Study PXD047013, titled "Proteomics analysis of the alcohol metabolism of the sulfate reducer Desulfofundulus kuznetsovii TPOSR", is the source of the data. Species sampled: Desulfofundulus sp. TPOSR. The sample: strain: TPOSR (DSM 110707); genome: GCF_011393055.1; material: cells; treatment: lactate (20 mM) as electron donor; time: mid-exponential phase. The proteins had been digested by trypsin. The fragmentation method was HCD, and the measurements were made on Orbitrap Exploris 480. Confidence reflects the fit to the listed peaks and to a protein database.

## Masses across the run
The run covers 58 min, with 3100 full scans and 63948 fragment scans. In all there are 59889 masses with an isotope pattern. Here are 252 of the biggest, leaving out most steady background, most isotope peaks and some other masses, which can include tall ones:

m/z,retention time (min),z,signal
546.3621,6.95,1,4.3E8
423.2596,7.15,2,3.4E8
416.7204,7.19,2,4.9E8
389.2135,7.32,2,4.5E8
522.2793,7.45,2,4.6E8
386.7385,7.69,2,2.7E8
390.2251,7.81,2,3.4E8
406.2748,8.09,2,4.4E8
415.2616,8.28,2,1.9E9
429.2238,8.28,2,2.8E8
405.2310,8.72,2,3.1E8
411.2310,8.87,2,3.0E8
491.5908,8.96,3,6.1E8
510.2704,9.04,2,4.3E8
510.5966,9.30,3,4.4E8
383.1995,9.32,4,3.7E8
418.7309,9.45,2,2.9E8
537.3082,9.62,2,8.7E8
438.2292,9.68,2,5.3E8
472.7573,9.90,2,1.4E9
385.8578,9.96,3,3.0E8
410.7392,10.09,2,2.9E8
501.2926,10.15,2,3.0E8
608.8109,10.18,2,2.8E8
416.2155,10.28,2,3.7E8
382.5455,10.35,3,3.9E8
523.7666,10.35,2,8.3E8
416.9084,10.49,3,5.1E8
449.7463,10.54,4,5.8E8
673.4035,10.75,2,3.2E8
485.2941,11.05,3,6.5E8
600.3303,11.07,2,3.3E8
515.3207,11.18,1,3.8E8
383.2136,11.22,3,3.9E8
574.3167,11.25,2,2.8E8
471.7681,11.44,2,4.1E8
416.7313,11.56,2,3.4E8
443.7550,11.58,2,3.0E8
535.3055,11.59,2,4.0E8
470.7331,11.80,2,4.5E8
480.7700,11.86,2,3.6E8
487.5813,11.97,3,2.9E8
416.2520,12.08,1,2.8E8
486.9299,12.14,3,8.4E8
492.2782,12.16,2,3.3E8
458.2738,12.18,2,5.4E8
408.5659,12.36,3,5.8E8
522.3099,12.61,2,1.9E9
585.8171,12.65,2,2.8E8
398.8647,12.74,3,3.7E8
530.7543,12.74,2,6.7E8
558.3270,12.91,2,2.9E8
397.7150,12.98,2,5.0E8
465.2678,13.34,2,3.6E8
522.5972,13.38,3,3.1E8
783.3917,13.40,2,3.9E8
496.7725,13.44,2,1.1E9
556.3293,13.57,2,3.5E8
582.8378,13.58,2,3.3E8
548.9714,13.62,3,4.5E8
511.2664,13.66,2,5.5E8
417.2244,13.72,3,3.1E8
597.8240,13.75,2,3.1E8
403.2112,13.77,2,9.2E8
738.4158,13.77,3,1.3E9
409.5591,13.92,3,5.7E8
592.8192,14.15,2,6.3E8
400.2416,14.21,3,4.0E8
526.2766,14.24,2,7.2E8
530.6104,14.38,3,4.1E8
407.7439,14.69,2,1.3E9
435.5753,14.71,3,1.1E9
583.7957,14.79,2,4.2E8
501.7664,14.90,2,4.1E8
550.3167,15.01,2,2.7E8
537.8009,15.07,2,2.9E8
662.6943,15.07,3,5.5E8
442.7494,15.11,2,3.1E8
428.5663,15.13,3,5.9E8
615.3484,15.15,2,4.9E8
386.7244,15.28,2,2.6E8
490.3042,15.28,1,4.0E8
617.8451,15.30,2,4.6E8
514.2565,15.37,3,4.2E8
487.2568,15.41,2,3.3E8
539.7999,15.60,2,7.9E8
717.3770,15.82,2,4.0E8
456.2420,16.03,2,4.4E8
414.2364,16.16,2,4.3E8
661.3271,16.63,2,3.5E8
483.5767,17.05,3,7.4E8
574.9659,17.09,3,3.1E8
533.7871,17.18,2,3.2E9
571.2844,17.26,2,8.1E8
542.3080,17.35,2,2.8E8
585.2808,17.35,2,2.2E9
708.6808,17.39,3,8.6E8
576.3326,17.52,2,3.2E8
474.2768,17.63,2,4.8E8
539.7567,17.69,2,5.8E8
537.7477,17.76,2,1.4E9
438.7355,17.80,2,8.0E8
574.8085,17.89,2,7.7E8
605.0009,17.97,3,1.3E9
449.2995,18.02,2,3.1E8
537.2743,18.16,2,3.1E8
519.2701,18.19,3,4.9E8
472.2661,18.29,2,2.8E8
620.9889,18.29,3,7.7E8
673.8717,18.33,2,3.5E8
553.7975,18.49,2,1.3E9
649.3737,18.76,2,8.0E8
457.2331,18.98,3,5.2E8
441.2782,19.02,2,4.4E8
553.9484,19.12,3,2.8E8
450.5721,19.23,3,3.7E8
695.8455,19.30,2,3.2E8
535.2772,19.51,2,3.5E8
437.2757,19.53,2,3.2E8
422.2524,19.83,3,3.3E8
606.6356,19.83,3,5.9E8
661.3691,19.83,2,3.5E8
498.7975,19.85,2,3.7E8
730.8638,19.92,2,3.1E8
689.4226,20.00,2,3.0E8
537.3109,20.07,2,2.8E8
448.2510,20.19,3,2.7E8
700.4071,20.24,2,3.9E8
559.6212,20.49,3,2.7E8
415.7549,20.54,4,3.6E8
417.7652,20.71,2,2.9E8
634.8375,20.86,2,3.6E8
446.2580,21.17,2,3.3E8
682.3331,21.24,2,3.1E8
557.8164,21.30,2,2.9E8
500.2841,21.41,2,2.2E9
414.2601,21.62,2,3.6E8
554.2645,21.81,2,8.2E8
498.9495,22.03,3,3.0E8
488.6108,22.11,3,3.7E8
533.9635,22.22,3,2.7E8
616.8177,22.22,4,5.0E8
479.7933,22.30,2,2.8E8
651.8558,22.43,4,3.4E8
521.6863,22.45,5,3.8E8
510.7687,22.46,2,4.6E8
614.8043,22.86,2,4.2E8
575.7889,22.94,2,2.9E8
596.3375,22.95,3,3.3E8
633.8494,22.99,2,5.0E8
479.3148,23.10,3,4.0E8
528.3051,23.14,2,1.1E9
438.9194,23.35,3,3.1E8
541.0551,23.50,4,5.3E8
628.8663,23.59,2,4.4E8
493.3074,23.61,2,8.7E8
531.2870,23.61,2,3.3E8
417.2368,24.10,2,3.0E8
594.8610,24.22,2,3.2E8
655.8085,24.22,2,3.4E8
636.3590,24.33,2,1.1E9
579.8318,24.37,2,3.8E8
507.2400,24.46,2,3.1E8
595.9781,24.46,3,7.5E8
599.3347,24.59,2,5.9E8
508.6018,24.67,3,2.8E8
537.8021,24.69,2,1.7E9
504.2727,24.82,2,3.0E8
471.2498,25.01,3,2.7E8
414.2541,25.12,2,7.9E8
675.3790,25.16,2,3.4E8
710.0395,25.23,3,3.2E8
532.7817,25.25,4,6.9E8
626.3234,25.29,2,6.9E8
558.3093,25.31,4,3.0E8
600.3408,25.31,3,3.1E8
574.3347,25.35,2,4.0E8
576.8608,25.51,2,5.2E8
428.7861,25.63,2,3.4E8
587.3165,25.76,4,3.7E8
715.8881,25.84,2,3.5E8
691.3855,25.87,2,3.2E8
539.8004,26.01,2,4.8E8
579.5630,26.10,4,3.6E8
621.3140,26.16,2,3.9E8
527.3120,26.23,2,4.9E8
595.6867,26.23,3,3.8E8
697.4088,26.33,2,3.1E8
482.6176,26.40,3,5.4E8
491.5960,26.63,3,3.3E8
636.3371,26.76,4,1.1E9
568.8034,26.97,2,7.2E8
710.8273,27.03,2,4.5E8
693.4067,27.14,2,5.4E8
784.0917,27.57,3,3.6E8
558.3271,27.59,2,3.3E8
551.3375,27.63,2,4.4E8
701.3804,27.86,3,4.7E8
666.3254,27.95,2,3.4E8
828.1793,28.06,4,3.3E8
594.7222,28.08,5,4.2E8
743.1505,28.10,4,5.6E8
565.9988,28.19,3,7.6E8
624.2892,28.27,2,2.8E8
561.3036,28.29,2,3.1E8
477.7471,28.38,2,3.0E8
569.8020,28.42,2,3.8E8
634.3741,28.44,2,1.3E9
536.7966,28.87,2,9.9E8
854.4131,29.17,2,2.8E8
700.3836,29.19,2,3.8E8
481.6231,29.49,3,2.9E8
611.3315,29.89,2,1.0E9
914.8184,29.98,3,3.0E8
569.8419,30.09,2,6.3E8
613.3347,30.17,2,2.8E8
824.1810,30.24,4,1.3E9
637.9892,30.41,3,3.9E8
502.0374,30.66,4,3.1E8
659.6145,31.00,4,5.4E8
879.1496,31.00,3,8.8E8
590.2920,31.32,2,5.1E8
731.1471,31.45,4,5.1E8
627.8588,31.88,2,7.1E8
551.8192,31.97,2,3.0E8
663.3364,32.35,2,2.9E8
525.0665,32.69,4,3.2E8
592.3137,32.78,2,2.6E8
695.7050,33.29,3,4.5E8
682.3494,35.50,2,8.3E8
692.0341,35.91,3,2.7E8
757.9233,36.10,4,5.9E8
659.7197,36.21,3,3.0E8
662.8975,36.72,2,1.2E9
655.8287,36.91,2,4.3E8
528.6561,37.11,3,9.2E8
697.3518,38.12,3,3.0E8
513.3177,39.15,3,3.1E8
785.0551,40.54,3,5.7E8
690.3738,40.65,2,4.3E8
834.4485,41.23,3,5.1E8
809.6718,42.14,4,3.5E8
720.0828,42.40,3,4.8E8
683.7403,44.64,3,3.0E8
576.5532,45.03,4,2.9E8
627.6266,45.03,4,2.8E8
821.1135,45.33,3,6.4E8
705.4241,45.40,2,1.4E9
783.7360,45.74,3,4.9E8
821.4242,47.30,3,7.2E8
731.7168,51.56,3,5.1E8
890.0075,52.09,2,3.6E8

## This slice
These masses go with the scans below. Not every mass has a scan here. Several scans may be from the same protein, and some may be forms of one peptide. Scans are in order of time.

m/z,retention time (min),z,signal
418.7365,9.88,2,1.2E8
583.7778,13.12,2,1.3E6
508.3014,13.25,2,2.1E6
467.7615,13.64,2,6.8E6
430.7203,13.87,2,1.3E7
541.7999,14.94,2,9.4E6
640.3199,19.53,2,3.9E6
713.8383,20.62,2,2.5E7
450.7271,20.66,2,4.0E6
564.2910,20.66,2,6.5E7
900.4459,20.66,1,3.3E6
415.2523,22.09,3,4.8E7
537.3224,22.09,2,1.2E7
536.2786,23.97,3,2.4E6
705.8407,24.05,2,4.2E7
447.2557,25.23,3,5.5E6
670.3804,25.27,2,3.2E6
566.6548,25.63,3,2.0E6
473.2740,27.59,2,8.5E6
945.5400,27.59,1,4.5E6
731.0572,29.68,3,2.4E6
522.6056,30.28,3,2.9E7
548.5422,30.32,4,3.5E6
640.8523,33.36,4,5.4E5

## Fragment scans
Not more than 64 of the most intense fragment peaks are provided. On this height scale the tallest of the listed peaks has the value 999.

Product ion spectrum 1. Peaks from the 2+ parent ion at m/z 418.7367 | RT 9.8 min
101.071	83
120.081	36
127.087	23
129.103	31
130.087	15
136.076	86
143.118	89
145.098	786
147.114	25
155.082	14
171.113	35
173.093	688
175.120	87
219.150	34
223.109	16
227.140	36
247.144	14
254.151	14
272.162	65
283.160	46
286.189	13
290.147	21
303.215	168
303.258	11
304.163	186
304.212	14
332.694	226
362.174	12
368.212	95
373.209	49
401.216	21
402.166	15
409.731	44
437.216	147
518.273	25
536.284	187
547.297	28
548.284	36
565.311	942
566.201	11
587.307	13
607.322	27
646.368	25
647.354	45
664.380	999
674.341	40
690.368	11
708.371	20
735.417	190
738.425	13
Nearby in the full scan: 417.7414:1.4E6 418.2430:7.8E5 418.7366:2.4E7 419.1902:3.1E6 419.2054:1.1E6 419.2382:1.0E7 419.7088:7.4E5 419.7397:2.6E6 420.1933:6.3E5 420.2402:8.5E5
Best hit: TAVFDRK (very high)
Annotation: 120.081 (F immonium), 129.103 (y1-H2O+), 130.087 (y1-NH3+), 143.118 (int. AV-CO), 145.098 (a2+), 147.114 (y1+), 155.082 (b2-H2O+), 171.113 (int. AV), 173.093 (b2+), 219.150 (int. VF-CO), 247.144 (int. VF), 254.151 (b3-H2O+), 272.162 (b3+), 283.160 (y4++), 286.189 (y2-NH3+), 303.215 (y2+), 332.694 (y5++), 362.174 (int. VFD), 368.212 (y6++), 401.216 (b4-H2O+), 409.731 (precursor-H2O++), 518.273 (int. VFDR), 547.297 (y4-H2O+), 548.284 (y4-NH3+), 565.311 (y4+), 646.368 (y5-H2O+), 647.354 (y5-NH3+), 664.380 (y5+), 735.417 (y6+)

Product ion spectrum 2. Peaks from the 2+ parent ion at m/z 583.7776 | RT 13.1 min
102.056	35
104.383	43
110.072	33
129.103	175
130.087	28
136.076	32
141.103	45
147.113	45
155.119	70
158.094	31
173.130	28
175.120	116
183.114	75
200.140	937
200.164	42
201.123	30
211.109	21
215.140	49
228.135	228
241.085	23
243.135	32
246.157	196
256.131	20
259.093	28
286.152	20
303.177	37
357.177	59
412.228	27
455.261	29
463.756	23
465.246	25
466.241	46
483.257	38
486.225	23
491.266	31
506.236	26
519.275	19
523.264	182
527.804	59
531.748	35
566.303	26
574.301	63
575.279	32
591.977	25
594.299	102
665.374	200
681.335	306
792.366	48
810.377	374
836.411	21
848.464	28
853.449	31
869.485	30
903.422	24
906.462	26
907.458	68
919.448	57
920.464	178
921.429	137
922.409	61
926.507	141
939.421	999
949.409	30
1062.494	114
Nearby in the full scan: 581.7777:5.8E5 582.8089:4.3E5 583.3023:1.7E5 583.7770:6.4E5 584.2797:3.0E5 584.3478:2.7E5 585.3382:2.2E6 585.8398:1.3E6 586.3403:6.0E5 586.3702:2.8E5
Best hit: NIEESAGYQR (very high)
Annotation: 102.056 (E immonium), 136.076 (Y immonium), 158.094 (y1-NH3+), 175.120 (y1+), 200.140 (a2+), 211.109 (b2-NH3+), 215.140 (int. IE-CO), 228.135 (b2+), 241.085 (int. EE-H2O), 243.135 (int. IE), 259.093 (int. EE), 286.152 (y2-NH3+), 303.177 (y2+), 357.177 (b3+), 466.241 (y3+), 486.225 (b4+), 506.236 (y4-NH3+), 523.264 (y4+), 594.299 (y5+), 681.335 (y6+), 792.366 (y7-H2O+), 810.377 (y7+), 939.421 (y8+)

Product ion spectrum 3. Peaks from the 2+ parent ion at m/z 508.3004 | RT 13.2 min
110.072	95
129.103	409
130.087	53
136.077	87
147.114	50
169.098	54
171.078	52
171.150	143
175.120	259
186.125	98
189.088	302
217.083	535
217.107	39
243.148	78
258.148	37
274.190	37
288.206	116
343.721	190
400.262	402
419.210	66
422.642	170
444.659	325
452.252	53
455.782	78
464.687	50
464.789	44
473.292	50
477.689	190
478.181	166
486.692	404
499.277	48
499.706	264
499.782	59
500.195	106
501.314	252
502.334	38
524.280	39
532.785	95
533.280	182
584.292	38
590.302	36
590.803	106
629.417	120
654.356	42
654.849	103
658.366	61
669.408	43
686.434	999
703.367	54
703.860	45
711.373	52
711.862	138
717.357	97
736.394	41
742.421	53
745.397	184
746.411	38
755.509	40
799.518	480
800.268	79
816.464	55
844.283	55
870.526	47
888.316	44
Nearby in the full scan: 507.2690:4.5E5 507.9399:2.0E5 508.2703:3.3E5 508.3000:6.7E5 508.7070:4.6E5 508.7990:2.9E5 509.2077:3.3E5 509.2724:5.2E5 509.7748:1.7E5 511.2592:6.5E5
Best hit: SEIGKNLVR (very high)
Annotation: 175.120 (y1+), 186.125 (int. GK), 189.088 (a2+), 217.083 (b2+), 243.148 (int. KN), 258.148 (b5++), 274.190 (y2+), 343.721 (y6++), 400.262 (y7++), 455.782 (y8-H2O++), 464.789 (y8++), 499.782 (precursor-NH3++), 501.314 (y4+), 629.417 (y5+), 669.408 (y6-NH3+), 686.434 (y6+), 742.421 (b7+), 799.518 (y7+)

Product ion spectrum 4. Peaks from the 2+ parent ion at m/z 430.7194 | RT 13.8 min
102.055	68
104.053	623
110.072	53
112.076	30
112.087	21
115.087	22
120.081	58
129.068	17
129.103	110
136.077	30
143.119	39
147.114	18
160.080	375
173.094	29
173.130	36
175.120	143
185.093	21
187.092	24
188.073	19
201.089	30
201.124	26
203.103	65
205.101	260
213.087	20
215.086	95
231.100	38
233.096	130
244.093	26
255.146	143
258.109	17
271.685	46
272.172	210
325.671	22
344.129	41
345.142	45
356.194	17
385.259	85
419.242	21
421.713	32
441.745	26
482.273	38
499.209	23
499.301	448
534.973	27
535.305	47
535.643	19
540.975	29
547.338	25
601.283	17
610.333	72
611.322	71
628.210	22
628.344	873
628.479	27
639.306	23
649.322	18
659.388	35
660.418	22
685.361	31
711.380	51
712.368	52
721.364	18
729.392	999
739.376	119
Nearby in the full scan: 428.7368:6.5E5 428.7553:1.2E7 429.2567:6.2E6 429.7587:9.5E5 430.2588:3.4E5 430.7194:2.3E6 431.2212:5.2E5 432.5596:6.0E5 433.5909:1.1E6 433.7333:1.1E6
Best hit: MTENLPR (very high)
Annotation: 102.055 (E immonium), 104.053 (M immonium), 112.087 (R-NH3 immonium), 175.120 (y1+), 203.103 (int. TE-CO), 205.101 (a2+), 213.087 (int. TE-H2O), 215.086 (b2-H2O+), 231.100 (int. TE), 233.096 (b2+), 244.093 (int. EN), 255.146 (y2-NH3+), 272.172 (y2+), 344.129 (b3-H2O+), 345.142 (int. TEN), 356.194 (y6-H2O++), 385.259 (y3+), 421.713 (precursor-H2O++), 482.273 (y4-NH3+), 499.301 (y4+), 610.333 (y5-H2O+), 611.322 (y5-NH3+), 628.344 (y5+), 711.380 (y6-H2O+), 712.368 (y6-NH3+), 729.392 (y6+)

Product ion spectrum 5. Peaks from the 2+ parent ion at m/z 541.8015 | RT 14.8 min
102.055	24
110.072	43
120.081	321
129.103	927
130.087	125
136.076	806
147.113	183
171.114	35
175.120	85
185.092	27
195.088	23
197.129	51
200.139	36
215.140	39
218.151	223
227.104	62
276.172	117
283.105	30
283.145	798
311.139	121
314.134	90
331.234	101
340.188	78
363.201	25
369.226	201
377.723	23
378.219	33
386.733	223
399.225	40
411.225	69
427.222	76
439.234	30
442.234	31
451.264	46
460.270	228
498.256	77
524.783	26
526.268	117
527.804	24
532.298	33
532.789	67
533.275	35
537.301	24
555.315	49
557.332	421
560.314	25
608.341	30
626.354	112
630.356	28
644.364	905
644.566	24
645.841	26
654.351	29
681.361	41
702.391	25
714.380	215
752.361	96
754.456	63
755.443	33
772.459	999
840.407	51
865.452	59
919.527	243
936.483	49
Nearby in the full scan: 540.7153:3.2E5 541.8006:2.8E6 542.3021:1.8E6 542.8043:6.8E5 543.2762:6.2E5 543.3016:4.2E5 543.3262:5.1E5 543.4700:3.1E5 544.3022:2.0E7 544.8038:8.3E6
Best hit: YFKSPEIAK (very high)
Annotation: 102.055 (E immonium), 120.081 (F immonium), 129.103 (y1-H2O+), 130.087 (y1-NH3+), 136.076 (Y immonium), 147.113 (y1+), 185.092 (int. SP), 200.139 (y2-H2O+), 218.151 (y2+), 227.104 (int. PE), 276.172 (int. FK), 283.145 (a2+), 311.139 (b2+), 314.134 (int. SPE), 331.234 (y3+), 340.188 (int. PEI), 363.201 (int. FKS), 378.219 (y7-NH3++), 386.733 (y7++), 411.225 (int. PEIA), 427.222 (int. SPEI), 439.234 (b3+), 442.234 (int. KSPE), 451.264 (y8-H2O++), 526.268 (b4+), 532.789 (precursor-H2O++), 557.332 (y5+), 626.354 (y6-H2O+), 644.364 (y6+), 752.361 (b6+), 772.459 (y7+), 865.452 (b7+), 919.527 (y8+), 936.483 (b8+)

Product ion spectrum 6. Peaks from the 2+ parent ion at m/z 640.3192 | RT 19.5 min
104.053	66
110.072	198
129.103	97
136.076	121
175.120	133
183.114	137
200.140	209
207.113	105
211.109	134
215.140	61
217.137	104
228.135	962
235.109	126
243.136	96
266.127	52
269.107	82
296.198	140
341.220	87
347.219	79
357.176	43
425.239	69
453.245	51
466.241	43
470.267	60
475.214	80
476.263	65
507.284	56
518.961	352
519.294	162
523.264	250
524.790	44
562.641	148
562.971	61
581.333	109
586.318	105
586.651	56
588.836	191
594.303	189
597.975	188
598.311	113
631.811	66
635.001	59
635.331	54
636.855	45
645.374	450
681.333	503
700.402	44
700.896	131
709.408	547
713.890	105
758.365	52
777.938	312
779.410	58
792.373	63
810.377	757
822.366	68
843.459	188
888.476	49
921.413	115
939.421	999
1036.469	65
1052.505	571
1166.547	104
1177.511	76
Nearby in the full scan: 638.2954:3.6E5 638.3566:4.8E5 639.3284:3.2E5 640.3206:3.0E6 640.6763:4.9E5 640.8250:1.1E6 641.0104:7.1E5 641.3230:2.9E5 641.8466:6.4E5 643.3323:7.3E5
Against scan 2, the neutral mass is about 113.08 Da heavier. The peaks in common include that scan's y1+, y3+, y4+, y5+, y6+, y7+ and y8+. Shifted by that mass: scan 2's b2+ to 341.220 (b3+ here), b3+ to 470.267 (b4+ here).
Best hit: LNIEESAGYQR (very high)
Annotation: 136.076 (Y immonium), 175.120 (y1+), 200.140 (a2+), 211.109 (b2-NH3+), 215.140 (int. IE-CO), 228.135 (b2+), 243.136 (int. IE), 341.220 (b3+), 357.176 (int. NIE), 466.241 (y3+), 470.267 (b4+), 523.264 (y4+), 594.303 (y5+), 631.811 (precursor-NH3++), 681.333 (y6+), 792.373 (y7-H2O+), 810.377 (y7+), 921.413 (y8-H2O+), 939.421 (y8+), 1052.505 (y9+), 1166.547 (y10+)

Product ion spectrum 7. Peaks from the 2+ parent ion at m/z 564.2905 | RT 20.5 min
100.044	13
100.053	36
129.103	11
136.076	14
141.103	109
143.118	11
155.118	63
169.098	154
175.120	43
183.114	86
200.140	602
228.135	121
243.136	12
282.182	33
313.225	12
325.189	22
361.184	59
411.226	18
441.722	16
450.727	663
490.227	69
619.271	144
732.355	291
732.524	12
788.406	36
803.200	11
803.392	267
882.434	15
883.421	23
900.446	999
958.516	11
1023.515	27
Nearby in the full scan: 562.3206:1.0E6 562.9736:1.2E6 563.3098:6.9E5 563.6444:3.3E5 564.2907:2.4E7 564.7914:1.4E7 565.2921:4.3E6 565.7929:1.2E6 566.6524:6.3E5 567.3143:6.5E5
Best hit: NLPALEEGER (very high)
Annotation: 141.103 (int. PA-CO), 169.098 (int. PA), 175.120 (y1+), 200.140 (a2+), 228.135 (b2+), 243.136 (int. LE), 282.182 (int. LPA), 325.189 (b3+), 361.184 (y3+), 411.226 (int. PALE), 441.722 (y8-H2O++), 450.727 (y8++), 490.227 (y4+), 619.271 (y5+), 732.355 (y6+), 803.392 (y7+), 882.434 (y8-H2O+), 883.421 (y8-NH3+), 900.446 (y8+)

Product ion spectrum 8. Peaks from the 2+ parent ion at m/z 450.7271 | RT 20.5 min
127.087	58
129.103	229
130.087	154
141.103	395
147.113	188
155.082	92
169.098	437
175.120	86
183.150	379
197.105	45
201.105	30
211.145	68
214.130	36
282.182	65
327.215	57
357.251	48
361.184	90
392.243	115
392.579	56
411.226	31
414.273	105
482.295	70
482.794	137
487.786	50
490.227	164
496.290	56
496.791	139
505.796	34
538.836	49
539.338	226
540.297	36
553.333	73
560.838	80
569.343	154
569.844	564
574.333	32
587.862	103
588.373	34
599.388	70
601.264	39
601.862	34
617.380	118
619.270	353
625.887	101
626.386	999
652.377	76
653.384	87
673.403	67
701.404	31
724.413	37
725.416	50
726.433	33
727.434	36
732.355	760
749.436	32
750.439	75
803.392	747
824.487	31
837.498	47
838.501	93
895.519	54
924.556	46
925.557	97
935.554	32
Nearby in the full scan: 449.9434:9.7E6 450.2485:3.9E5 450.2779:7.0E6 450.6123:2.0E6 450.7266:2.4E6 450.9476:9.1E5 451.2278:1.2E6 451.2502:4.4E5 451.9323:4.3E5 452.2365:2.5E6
Against scan 7, this peptide measures about 227.13 Da lighter. The two peak together, so the shorter may have broken off the longer in the ion source. Recurring here: scan 7's y1+, y3+, y4+, y5+, y6+ and y7+.
Best hit: PALEEGER (very high)
Annotation: 141.103 (a2+), 169.098 (b2+), 175.120 (y1+), 282.182 (b3+), 361.184 (y3+), 411.226 (b4+), 490.227 (y4+), 601.264 (y5-H2O+), 619.270 (y5+), 732.355 (y6+), 803.392 (y7+)

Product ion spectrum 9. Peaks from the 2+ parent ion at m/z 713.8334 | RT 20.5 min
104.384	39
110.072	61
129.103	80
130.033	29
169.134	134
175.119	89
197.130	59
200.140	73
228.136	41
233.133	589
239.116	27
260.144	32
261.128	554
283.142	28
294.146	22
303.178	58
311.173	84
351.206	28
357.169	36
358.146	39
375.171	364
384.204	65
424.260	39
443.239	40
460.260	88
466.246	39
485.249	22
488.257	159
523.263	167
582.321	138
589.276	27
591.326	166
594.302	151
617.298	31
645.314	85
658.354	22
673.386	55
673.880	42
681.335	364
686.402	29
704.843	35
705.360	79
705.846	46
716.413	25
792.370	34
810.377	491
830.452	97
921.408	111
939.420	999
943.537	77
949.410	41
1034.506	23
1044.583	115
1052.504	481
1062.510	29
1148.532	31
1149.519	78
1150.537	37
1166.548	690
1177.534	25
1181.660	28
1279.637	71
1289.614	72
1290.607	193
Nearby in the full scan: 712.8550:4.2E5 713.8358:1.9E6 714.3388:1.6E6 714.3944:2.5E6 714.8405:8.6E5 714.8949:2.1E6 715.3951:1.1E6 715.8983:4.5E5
Compared with scan 6, the neutral mass is about 147.03 Da heavier. Recurring here: that scan's y3+, y4+, y5+, y6+, y7+, y8+, y9+ and y10+. Shifted by that mass: that scan's b2+ to 375.171 (b3+ here), b3+ to 488.257 (b4+ here), b4+ to 617.298 (b5+ here).
Best hit: M[Oxidation]LNIEESAGYQR (high)
Annotation: 175.119 (y1+), 197.130 (b2-CH4SO+), 200.140 (int. LN-CO), 228.136 (int. LN), 233.133 (a2+), 261.128 (b2+), 303.178 (y2+), 311.173 (b3-CH4SO+), 358.146 (b3-NH3+), 375.171 (b3+), 424.260 (b4-CH4SO+), 460.260 (a4+), 466.246 (y3+), 488.257 (b4+), 523.263 (y4+), 594.302 (y5+), 617.298 (b5+), 681.335 (y6+), 792.370 (y7-H2O+), 810.377 (y7+), 921.408 (y8-H2O+), 939.420 (y8+), 1052.504 (y9+), 1148.532 (y10-H2O+), 1149.519 (y10-NH3+), 1166.548 (y10+), 1279.637 (y11+)

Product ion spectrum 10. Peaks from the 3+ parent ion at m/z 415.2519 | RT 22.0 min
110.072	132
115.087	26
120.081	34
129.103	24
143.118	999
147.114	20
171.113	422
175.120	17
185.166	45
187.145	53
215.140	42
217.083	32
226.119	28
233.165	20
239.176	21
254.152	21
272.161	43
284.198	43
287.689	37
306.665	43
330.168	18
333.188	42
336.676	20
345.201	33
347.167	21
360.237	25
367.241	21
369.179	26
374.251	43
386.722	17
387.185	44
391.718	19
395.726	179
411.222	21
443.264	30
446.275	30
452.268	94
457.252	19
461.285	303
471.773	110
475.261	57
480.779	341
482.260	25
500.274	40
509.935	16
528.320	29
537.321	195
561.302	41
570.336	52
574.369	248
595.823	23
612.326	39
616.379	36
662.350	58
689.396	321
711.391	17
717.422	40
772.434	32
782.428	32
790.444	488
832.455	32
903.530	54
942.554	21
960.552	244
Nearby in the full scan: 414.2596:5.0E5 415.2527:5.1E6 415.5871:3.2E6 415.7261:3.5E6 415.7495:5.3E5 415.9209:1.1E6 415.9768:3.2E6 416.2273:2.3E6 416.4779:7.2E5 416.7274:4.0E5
Best hit: AVIGLTDISARK (very high)
Annotation: 129.103 (y1-H2O+), 143.118 (a2+), 147.114 (y1+), 171.113 (b2+), 187.145 (int. LT-CO), 215.140 (int. LT), 217.083 (int. TD), 254.152 (int. GLT-H2O), 272.161 (int. GLT), 284.198 (b3+), 287.689 (y5++), 330.168 (int. LTD), 345.201 (y6++), 374.251 (y3+), 386.722 (y7-H2O++), 395.726 (y7++), 452.268 (y8++), 461.285 (y4+), 471.773 (y9-H2O++), 480.779 (y9++), 528.320 (y10-H2O++), 537.321 (y10++), 574.369 (y5+), 689.396 (y6+), 772.434 (y7-H2O+), 790.444 (y7+), 903.530 (y8+), 960.552 (y9+)

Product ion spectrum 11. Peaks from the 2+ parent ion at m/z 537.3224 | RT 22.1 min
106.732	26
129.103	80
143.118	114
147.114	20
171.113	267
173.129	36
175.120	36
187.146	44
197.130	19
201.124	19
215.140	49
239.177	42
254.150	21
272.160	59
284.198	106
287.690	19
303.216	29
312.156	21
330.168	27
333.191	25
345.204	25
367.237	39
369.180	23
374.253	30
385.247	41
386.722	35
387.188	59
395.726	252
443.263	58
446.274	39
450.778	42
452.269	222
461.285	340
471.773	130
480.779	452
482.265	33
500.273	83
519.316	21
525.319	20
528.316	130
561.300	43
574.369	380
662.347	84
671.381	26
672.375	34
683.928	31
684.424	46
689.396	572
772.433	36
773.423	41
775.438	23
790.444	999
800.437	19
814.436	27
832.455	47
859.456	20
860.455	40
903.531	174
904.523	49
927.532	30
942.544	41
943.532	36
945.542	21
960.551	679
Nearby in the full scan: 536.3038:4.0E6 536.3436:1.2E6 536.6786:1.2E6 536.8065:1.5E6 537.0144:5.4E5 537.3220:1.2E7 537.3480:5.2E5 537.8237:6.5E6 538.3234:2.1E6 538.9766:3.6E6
Relative to scan 10, the neutral mass is about 170.10 Da lighter. The two peak together, so the shorter may have broken off the longer in the ion source. Recurring here: scan 10's y6+, y6++, y7+, y7++, y8+, y8++, y9+ and y9++.
Best hit: IGLTDISARK (very high)
Annotation: 129.103 (y1-H2O+), 143.118 (a2+), 147.114 (y1+), 171.113 (b2+), 173.129 (int. IS-CO), 187.146 (int. LT-CO), 197.130 (int. LT-H2O), 201.124 (int. IS), 215.140 (int. LT), 254.150 (int. GLT-H2O), 272.160 (int. GLT), 284.198 (b3+), 287.690 (y5++), 303.216 (y2+), 312.156 (int. LTD-H2O), 330.168 (int. LTD), 345.204 (y6++), 367.237 (b4-H2O+), 374.253 (y3+), 385.247 (b4+), 386.722 (y7-H2O++), 387.188 (int. GLTD), 395.726 (y7++), 443.263 (y8-H2O++), 452.269 (y8++), 461.285 (y4+), 471.773 (y9-H2O++), 480.779 (y9++), 482.265 (b5-H2O+), 500.273 (b5+), 528.316 (precursor-H2O++), 574.369 (y5+), 671.381 (y6-H2O+), 672.375 (y6-NH3+), 689.396 (y6+), 772.433 (y7-H2O+), 773.423 (y7-NH3+), 790.444 (y7+), 903.531 (y8+), 927.532 (b9+), 942.544 (y9-H2O+), 943.532 (y9-NH3+), 960.551 (y9+)

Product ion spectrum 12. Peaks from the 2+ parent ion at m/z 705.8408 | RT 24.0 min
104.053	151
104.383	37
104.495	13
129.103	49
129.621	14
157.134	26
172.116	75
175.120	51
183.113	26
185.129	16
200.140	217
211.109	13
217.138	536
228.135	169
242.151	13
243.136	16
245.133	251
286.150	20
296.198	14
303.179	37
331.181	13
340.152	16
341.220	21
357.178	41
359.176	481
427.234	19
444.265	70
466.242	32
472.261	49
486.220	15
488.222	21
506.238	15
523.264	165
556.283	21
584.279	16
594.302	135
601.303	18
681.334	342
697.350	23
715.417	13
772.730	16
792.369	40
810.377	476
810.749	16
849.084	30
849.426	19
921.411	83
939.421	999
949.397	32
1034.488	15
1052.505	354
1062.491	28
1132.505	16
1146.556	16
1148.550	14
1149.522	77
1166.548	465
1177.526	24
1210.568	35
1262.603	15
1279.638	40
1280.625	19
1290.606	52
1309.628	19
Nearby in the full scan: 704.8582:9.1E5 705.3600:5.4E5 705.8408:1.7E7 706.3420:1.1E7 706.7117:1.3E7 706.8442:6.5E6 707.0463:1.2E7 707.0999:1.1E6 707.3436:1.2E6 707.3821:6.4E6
Relative to scan 9, this peptide measures about 15.99 Da lighter. Recurring here: scan 9's y4+, y5+, y6+, y7+, y8+, y9+, y10+ and y11+. Shifted by that mass: that scan's b3+ to 359.176, b4+ to 472.261, b5+ to 601.303.
Best hit: MLNIEESAGYQR (very high)
Annotation: 104.053 (M immonium), 175.120 (y1+), 200.140 (int. LN-CO), 217.138 (a2+), 228.135 (int. LN), 243.136 (int. IE), 245.133 (b2+), 286.150 (y2-NH3+), 303.179 (y2+), 331.181 (a3+), 341.220 (int. LNI), 357.178 (int. NIE), 359.176 (b3+), 444.265 (a4+), 466.242 (y3+), 472.261 (b4+), 486.220 (int. NIEE), 506.238 (y4-NH3+), 523.264 (y4+), 584.279 (b5-NH3+), 594.302 (y5+), 601.303 (b5+), 681.334 (y6+), 792.369 (y7-H2O+), 810.377 (y7+), 921.411 (y8-H2O+), 939.421 (y8+), 1034.488 (y9-H2O+), 1052.505 (y9+), 1149.522 (y10-NH3+), 1166.548 (y10+), 1262.603 (y11-NH3+), 1279.638 (y11+)

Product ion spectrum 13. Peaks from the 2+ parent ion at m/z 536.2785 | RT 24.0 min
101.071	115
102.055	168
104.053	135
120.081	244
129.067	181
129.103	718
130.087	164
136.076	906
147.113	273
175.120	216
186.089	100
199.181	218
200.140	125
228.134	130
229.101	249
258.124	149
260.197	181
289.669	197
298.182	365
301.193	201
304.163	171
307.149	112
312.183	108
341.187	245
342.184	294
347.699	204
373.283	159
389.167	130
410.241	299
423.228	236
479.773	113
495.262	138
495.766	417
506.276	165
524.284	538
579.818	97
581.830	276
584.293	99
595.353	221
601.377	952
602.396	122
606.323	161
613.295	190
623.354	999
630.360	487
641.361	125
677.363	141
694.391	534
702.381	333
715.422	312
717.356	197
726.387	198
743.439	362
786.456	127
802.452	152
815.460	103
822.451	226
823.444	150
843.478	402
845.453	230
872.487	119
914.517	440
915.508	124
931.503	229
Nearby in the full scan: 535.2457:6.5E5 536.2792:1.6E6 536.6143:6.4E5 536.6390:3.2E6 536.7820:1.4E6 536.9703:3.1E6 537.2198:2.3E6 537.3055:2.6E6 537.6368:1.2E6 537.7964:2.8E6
Best hit: unknown

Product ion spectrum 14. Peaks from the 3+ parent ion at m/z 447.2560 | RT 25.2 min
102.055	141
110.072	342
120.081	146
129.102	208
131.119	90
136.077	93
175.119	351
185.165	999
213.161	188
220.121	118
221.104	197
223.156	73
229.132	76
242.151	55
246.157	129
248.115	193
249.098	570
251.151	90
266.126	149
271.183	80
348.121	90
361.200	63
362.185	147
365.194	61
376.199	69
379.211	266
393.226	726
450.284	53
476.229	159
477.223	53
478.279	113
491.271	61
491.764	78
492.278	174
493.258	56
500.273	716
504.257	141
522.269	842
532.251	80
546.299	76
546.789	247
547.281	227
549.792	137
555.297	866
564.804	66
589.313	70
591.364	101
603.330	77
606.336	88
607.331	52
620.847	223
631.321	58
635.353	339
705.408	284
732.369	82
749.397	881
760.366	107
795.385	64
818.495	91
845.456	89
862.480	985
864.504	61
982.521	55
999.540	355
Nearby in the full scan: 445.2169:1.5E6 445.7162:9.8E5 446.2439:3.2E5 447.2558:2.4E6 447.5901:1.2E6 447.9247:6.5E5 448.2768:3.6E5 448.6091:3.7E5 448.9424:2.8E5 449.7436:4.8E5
Best hit: VIQHLNIEFAR (very high)
Annotation: 102.055 (E immonium), 110.072 (H immonium), 120.081 (F immonium), 175.119 (y1+), 185.165 (a2+), 213.161 (b2+), 223.156 (int. HL-CO), 229.132 (y2-NH3+), 242.151 (int. IQ), 246.157 (y2+), 251.151 (int. HL), 266.126 (int. QH), 365.194 (int. HLN), 376.199 (y3-NH3+), 379.211 (int. IQH), 393.226 (y3+), 450.284 (a4+), 478.279 (b4+), 491.271 (y8-H2O++), 491.764 (y8-NH3++), 500.273 (y8++), 504.257 (y4-H2O+), 522.269 (y4+), 555.297 (y9-H2O++), 591.364 (b5+), 620.847 (y10++), 635.353 (y5+), 705.408 (b6+), 732.369 (y6-NH3+), 749.397 (y6+), 818.495 (b7+), 845.456 (y7-NH3+), 862.480 (y7+), 982.521 (y8-NH3+), 999.540 (y8+)

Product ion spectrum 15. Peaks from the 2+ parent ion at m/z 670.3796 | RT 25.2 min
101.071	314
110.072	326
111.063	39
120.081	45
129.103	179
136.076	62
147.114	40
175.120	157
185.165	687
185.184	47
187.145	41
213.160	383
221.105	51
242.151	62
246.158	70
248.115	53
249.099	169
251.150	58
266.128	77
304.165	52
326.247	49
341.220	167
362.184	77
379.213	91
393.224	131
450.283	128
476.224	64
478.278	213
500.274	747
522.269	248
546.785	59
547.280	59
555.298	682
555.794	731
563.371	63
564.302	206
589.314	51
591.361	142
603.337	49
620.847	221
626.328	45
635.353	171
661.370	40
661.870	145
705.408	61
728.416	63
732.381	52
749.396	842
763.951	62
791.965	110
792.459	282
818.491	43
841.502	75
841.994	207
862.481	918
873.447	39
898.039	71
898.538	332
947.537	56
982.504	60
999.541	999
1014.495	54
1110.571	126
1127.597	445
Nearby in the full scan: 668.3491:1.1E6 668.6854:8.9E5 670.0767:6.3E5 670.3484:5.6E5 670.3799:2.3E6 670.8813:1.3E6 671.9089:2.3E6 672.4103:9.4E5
The same neutral mass as scan 14, at another charge and at about the same time. Shared peaks include scan 14's y3+, y4+, y5+, y6+, y7+, y8+, y8++ and y10++.
Best hit: VIQHLNIEFAR (very high)
Annotation: 101.071 (Q immonium), 110.072 (H immonium), 120.081 (F immonium), 175.120 (y1+), 185.165 (a2+), 213.160 (b2+), 242.151 (int. IQ), 246.158 (y2+), 251.150 (int. HL), 266.128 (int. QH), 341.220 (b3+), 379.213 (int. IQH), 393.224 (y3+), 450.283 (a4+), 478.278 (b4+), 500.274 (y8++), 522.269 (y4+), 555.298 (y9-H2O++), 555.794 (y9-NH3++), 563.371 (a5+), 564.302 (y9++), 591.361 (b5+), 620.847 (y10++), 635.353 (y5+), 661.370 (precursor-H2O++), 661.870 (precursor-NH3++), 705.408 (b6+), 749.396 (y6+), 818.491 (b7+), 862.481 (y7+), 947.537 (b8+), 999.541 (y8+), 1110.571 (y9-NH3+), 1127.597 (y9+)

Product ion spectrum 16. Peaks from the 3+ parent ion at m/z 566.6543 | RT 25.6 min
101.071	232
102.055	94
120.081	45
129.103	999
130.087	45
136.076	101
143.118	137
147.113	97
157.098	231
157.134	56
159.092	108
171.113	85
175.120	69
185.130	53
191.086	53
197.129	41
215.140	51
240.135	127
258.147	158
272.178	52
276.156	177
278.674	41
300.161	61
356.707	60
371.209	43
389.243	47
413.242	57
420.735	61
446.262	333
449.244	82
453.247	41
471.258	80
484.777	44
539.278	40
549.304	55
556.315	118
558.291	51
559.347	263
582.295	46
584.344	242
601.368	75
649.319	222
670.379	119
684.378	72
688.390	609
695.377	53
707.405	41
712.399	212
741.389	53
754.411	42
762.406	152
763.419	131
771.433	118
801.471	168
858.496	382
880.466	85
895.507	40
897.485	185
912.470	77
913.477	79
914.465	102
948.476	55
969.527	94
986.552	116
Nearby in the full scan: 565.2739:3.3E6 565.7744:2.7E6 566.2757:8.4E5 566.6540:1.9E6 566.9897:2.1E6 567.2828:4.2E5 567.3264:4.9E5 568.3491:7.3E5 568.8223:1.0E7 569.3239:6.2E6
Best hit: GVEKGIQQGIEIGIEK (very high)
Annotation: 101.071 (Q immonium), 102.055 (E immonium), 129.103 (a2+), 130.087 (y1-NH3+), 143.118 (int. GI-CO), 147.113 (y1+), 157.098 (b2+), 171.113 (int. GI), 258.147 (a3+), 276.156 (y2+), 356.707 (b7++), 389.243 (y3+), 413.242 (int. GIEI), 420.735 (b8++), 446.262 (y4+), 449.244 (b9++), 453.247 (b5-H2O+), 471.258 (b5+), 484.777 (y9-H2O++), 549.304 (y10-NH3++), 559.347 (y5+), 584.344 (b6+), 670.379 (y6-H2O+), 688.390 (y6+), 695.377 (b7-NH3+), 712.399 (b7+), 771.433 (y14++), 801.471 (y7+), 858.496 (y8+), 897.485 (b9+), 969.527 (y9-NH3+), 986.552 (y9+)

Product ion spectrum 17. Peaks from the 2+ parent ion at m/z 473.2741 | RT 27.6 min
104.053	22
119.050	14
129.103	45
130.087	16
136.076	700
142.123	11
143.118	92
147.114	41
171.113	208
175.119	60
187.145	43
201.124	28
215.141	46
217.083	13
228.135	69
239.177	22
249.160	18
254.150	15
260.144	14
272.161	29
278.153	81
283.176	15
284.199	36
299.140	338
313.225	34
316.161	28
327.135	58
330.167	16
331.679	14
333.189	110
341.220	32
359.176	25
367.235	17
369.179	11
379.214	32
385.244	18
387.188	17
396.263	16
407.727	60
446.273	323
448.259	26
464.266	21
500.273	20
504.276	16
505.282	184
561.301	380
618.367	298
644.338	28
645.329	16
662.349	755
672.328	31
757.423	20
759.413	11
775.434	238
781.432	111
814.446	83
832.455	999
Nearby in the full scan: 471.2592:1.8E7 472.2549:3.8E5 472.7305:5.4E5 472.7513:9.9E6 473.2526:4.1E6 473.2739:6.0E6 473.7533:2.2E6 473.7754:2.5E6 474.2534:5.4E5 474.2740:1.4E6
Relative to scan 11, this peptide measures about 128.10 Da lighter. Recurring here: scan 11's b2+, b3+, b4+ and b5+. Shifted by that mass: that scan's y2+ to 175.119 (y1+ here), y4+ to 333.189 (y3+ here), y5+ to 446.273 (y4+ here), y6+ to 561.301 (y5+ here), y7+ to 662.349 (y6+ here).
Best hit: IGLTDISAR (very high)
Annotation: 143.118 (a2+), 171.113 (b2+), 175.119 (y1+), 187.145 (int. LT-CO), 201.124 (int. IS), 215.141 (int. LT), 217.083 (int. TD), 254.150 (int. GLT-H2O), 272.161 (int. GLT), 284.199 (b3+), 316.161 (y3-NH3+), 330.167 (int. LTD), 331.679 (y6++), 333.189 (y3+), 367.235 (b4-H2O+), 379.214 (y7-H2O++), 385.244 (b4+), 387.188 (int. GLTD), 407.727 (y8-H2O++), 446.273 (y4+), 464.266 (precursor-H2O++), 500.273 (b5+), 561.301 (y5+), 644.338 (y6-H2O+), 662.349 (y6+), 757.423 (y7-H2O+), 775.434 (y7+), 814.446 (y8-H2O+), 832.455 (y8+)

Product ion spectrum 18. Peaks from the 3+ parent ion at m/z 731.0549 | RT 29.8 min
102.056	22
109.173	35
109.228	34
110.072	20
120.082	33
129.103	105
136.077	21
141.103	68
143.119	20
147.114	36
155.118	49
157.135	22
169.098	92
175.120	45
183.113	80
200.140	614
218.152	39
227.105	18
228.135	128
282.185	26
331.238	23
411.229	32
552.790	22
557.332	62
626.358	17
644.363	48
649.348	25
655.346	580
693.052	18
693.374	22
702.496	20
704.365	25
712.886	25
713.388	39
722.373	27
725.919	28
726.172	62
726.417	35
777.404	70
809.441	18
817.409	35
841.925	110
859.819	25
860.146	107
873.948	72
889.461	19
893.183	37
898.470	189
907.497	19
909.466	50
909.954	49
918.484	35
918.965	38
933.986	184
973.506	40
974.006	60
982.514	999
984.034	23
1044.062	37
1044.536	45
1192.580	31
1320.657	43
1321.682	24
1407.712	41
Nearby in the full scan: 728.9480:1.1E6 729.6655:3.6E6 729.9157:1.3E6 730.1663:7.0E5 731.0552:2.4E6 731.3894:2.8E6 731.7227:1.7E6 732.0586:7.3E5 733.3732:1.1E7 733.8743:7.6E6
Against scan 5, the neutral mass is about 1108.55 Da heavier. Recurring here: that scan's y1+, y2+, y3+, y5+ and y6+.
Best hit: NLPALEEGERYFKSPEIAK (very high)
Annotation: 102.056 (E immonium), 120.082 (F immonium), 129.103 (y1-H2O+), 136.077 (Y immonium), 141.103 (int. PA-CO), 147.114 (y1+), 169.098 (int. PA), 200.140 (a2+), 218.152 (y2+), 227.105 (int. PE), 228.135 (b2+), 282.185 (int. LPA), 331.238 (y3+), 411.229 (int. PALE), 557.332 (y5+), 626.358 (y6-H2O+), 644.363 (y6+), 655.346 (y17+++), 704.365 (y12-NH3++), 712.886 (y12++), 713.388 (y12++ 13C), 777.404 (y13++), 841.925 (y14++), 889.461 (y15-H2O++), 898.470 (y15++), 933.986 (y16++), 973.506 (y17-H2O++), 974.006 (y17-NH3++), 982.514 (y17++)

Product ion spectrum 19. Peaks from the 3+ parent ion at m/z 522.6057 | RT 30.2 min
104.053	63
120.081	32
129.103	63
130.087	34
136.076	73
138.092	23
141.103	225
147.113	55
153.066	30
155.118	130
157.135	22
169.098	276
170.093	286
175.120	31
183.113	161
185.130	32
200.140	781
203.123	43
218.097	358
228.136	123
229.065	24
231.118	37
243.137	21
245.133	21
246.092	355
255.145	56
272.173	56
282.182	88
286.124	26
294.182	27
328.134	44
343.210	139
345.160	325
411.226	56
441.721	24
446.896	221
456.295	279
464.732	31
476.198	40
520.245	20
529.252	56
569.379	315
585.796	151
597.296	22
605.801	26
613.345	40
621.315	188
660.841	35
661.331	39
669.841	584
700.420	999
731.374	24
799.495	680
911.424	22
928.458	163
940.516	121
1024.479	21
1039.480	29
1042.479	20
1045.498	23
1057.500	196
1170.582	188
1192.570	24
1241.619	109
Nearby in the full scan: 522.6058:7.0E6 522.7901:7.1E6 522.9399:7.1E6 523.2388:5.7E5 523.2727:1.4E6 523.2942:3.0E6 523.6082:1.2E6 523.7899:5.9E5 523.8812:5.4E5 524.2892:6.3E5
Compared with scan 7, the neutral mass is about 438.23 Da heavier. Shared peaks include scan 7's b2+. Shifted by that mass: scan 7's y1+ to 613.345 (y4+ here), y4+ to 928.458 (y7+ here), y5+ to 1057.500 (y8+ here), y6+ to 1170.582 (y9+ here), y7+ to 1241.619 (y10+ here).
Best hit: NLPALEEGERYFK (very high)
Annotation: 120.081 (F immonium), 129.103 (y1-H2O+), 130.087 (y1-NH3+), 136.076 (Y immonium), 147.113 (y1+), 200.140 (a2+), 228.136 (b2+), 282.182 (int. LPA), 294.182 (y2+), 411.226 (int. PALE), 446.896 (y11+++), 464.732 (y7++), 520.245 (y8-H2O++), 529.252 (y8++), 585.796 (y9++), 613.345 (y4+), 621.315 (y10++), 660.841 (y11-H2O++), 661.331 (y11-NH3++), 669.841 (y11++), 911.424 (y7-NH3+), 928.458 (y7+), 1039.480 (y8-H2O+), 1057.500 (y8+), 1170.582 (y9+), 1241.619 (y10+)
Further peaks fit a co-eluting peptide: NMVMILAPR, 2+, precursor 522.79. Ions: 175.120 (y1+), 246.092 (b2+), 272.173 (y2+), 343.210 (y3+), 345.160 (b3+), 456.295 (y4+), 476.198 (b4+), 569.379 (y5+), 700.420 (y6+)

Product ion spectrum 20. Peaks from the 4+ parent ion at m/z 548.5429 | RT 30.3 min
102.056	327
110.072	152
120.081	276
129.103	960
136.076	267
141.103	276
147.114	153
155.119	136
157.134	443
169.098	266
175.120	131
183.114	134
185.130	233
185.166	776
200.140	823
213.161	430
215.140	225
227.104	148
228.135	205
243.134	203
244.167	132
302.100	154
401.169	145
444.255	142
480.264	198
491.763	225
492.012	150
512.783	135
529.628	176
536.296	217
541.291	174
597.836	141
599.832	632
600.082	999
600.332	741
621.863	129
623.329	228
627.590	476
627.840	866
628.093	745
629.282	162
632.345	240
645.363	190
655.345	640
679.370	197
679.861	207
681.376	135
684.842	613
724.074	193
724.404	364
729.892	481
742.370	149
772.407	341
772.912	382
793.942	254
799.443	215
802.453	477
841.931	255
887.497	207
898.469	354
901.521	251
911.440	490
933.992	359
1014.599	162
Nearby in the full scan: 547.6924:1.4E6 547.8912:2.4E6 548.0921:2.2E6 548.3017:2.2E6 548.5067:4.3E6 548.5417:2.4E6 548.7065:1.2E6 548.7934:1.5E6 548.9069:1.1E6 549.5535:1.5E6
Same neutral mass as scan 18, at another charge. The peaks in common include scan 18's b2+, y1+, y14++, y15++, y16++ and y17+++.
Best hit: NLPALEEGERYFKSPEIAK (high)
Annotation: 102.056 (E immonium), 120.081 (F immonium), 129.103 (y1-H2O+), 136.076 (Y immonium), 147.114 (y1+), 200.140 (a2+), 228.135 (b2+), 491.763 (y17++++), 492.012 (y17++++ 13C), 655.345 (y17+++), 841.931 (y14++), 898.469 (y15++), 901.521 (y8-H2O+), 933.992 (y16++)

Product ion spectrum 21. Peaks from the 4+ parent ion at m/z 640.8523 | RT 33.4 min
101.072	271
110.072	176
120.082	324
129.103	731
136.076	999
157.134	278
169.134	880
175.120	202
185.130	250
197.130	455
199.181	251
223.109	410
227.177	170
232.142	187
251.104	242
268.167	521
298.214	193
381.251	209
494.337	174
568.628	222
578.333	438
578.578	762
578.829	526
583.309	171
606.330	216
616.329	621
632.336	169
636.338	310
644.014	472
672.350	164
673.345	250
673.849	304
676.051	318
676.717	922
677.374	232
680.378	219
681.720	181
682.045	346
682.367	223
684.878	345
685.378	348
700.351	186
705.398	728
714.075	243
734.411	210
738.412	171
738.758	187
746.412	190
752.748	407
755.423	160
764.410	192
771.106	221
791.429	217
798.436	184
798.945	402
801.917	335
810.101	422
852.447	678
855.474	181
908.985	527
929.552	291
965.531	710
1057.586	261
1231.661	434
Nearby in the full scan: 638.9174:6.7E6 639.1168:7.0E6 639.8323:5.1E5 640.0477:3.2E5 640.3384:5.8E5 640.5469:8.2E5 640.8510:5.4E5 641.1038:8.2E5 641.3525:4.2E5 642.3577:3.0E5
Best hit: YSPVAILLTNEKPEGALQFKEGR (very high)
Annotation: 101.072 (Q immonium), 120.082 (F immonium), 136.076 (Y immonium), 175.120 (y1+), 223.109 (a2+), 232.142 (y2+), 251.104 (b2+), 268.167 (int. PVA), 298.214 (int. AIL), 381.251 (int. PVAI), 494.337 (int. PVAIL), 568.628 (y15+++), 578.333 (y21++++), 606.330 (y16+++), 616.329 (y11++), 636.338 (y5+), 644.014 (y17+++), 680.378 (y12++), 681.720 (y18+++), 705.398 (y19+++), 738.412 (y20+++), 746.412 (y6-H2O+), 764.410 (y6+), 798.436 (b15-NH3++), 801.917 (y14++), 852.447 (y15++), 908.985 (y16++), 965.531 (y17++), 1057.586 (y19++), 1231.661 (y11+)

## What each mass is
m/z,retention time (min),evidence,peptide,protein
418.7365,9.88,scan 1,TAVFDRK,"Uncharacterized conserved protein, DUF169 family (A0A1M6IIP1)"
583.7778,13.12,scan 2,NIEESAGYQR,DUF4351 domain-containing protein (A0A1M6I080)
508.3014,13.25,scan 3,SEIGKNLVR,"Uncharacterized conserved protein, DUF169 family (A0A1M6IIP1)"
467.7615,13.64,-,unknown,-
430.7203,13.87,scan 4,MTENLPR,DUF4351 domain-containing protein (A0A1M6I080)
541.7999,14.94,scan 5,YFKSPEIAK,"Uncharacterized conserved protein, DUF169 family (A0A1M6IIP1)"
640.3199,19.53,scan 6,LNIEESAGYQR,DUF4351 domain-containing protein (A0A1M6I080)
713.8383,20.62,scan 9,M[Oxidation]LNIEESAGYQR,DUF4351 domain-containing protein (A0A1M6I080)
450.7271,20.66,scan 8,PALEEGER,"Uncharacterized conserved protein, DUF169 family (A0A1M6IIP1)"
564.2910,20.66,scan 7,NLPALEEGER,"Uncharacterized conserved protein, DUF169 family (A0A1M6IIP1)"
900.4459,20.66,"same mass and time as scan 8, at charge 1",PALEEGER,"Uncharacterized conserved protein, DUF169 family (A0A1M6IIP1)"
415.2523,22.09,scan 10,AVIGLTDISARK,"Uncharacterized conserved protein, DUF169 family (A0A1M6IIP1)"
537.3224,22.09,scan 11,IGLTDISARK,"Uncharacterized conserved protein, DUF169 family (A0A1M6IIP1)"
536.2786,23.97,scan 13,unknown,-
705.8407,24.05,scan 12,MLNIEESAGYQR,DUF4351 domain-containing protein (A0A1M6I080)
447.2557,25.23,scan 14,VIQHLNIEFAR,DUF4351 domain-containing protein (A0A1M6I080)
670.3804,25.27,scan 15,VIQHLNIEFAR,DUF4351 domain-containing protein (A0A1M6I080)
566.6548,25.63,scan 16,GVEKGIQQGIEIGIEK,DUF4351 domain-containing protein (A0A1M6I080)
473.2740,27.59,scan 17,IGLTDISAR,"Uncharacterized conserved protein, DUF169 family (A0A1M6IIP1)"
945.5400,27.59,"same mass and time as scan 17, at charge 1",IGLTDISAR,"Uncharacterized conserved protein, DUF169 family (A0A1M6IIP1)"
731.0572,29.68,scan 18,NLPALEEGERYFKSPEIAK,"Uncharacterized conserved protein, DUF169 family (A0A1M6IIP1)"
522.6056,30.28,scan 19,NLPALEEGERYFK,"Uncharacterized conserved protein, DUF169 family (A0A1M6IIP1)"
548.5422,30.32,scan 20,NLPALEEGERYFKSPEIAK,"Uncharacterized conserved protein, DUF169 family (A0A1M6IIP1)"
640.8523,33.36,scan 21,YSPVAILLTNEKPEGALQFKEGR,"Uncharacterized conserved protein, DUF169 family (A0A1M6IIP1)"

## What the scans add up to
- Scans 1, 3, 5, 7, 8, 10, 11, 17, 18, 19, 20 and 21: 11 peptides of Uncharacterized conserved protein, DUF169 family (SAMN02745219_02339, A0A1M6IIP1, Desulfofundulus thermosubterraneus). These scans cover residues 13-35, 51-57, 95-122 and 207-218 of its 264 residues.
- Scans 2, 4, 6, 9, 12, 14, 15 and 16: 6 peptides of DUF4351 domain-containing protein (SAMN02745219_02160, A0A1M6I080, Desulfofundulus thermosubterraneus). These scans cover residues 1-7, 36-46, 218-229 and 234-249 of its 315 residues.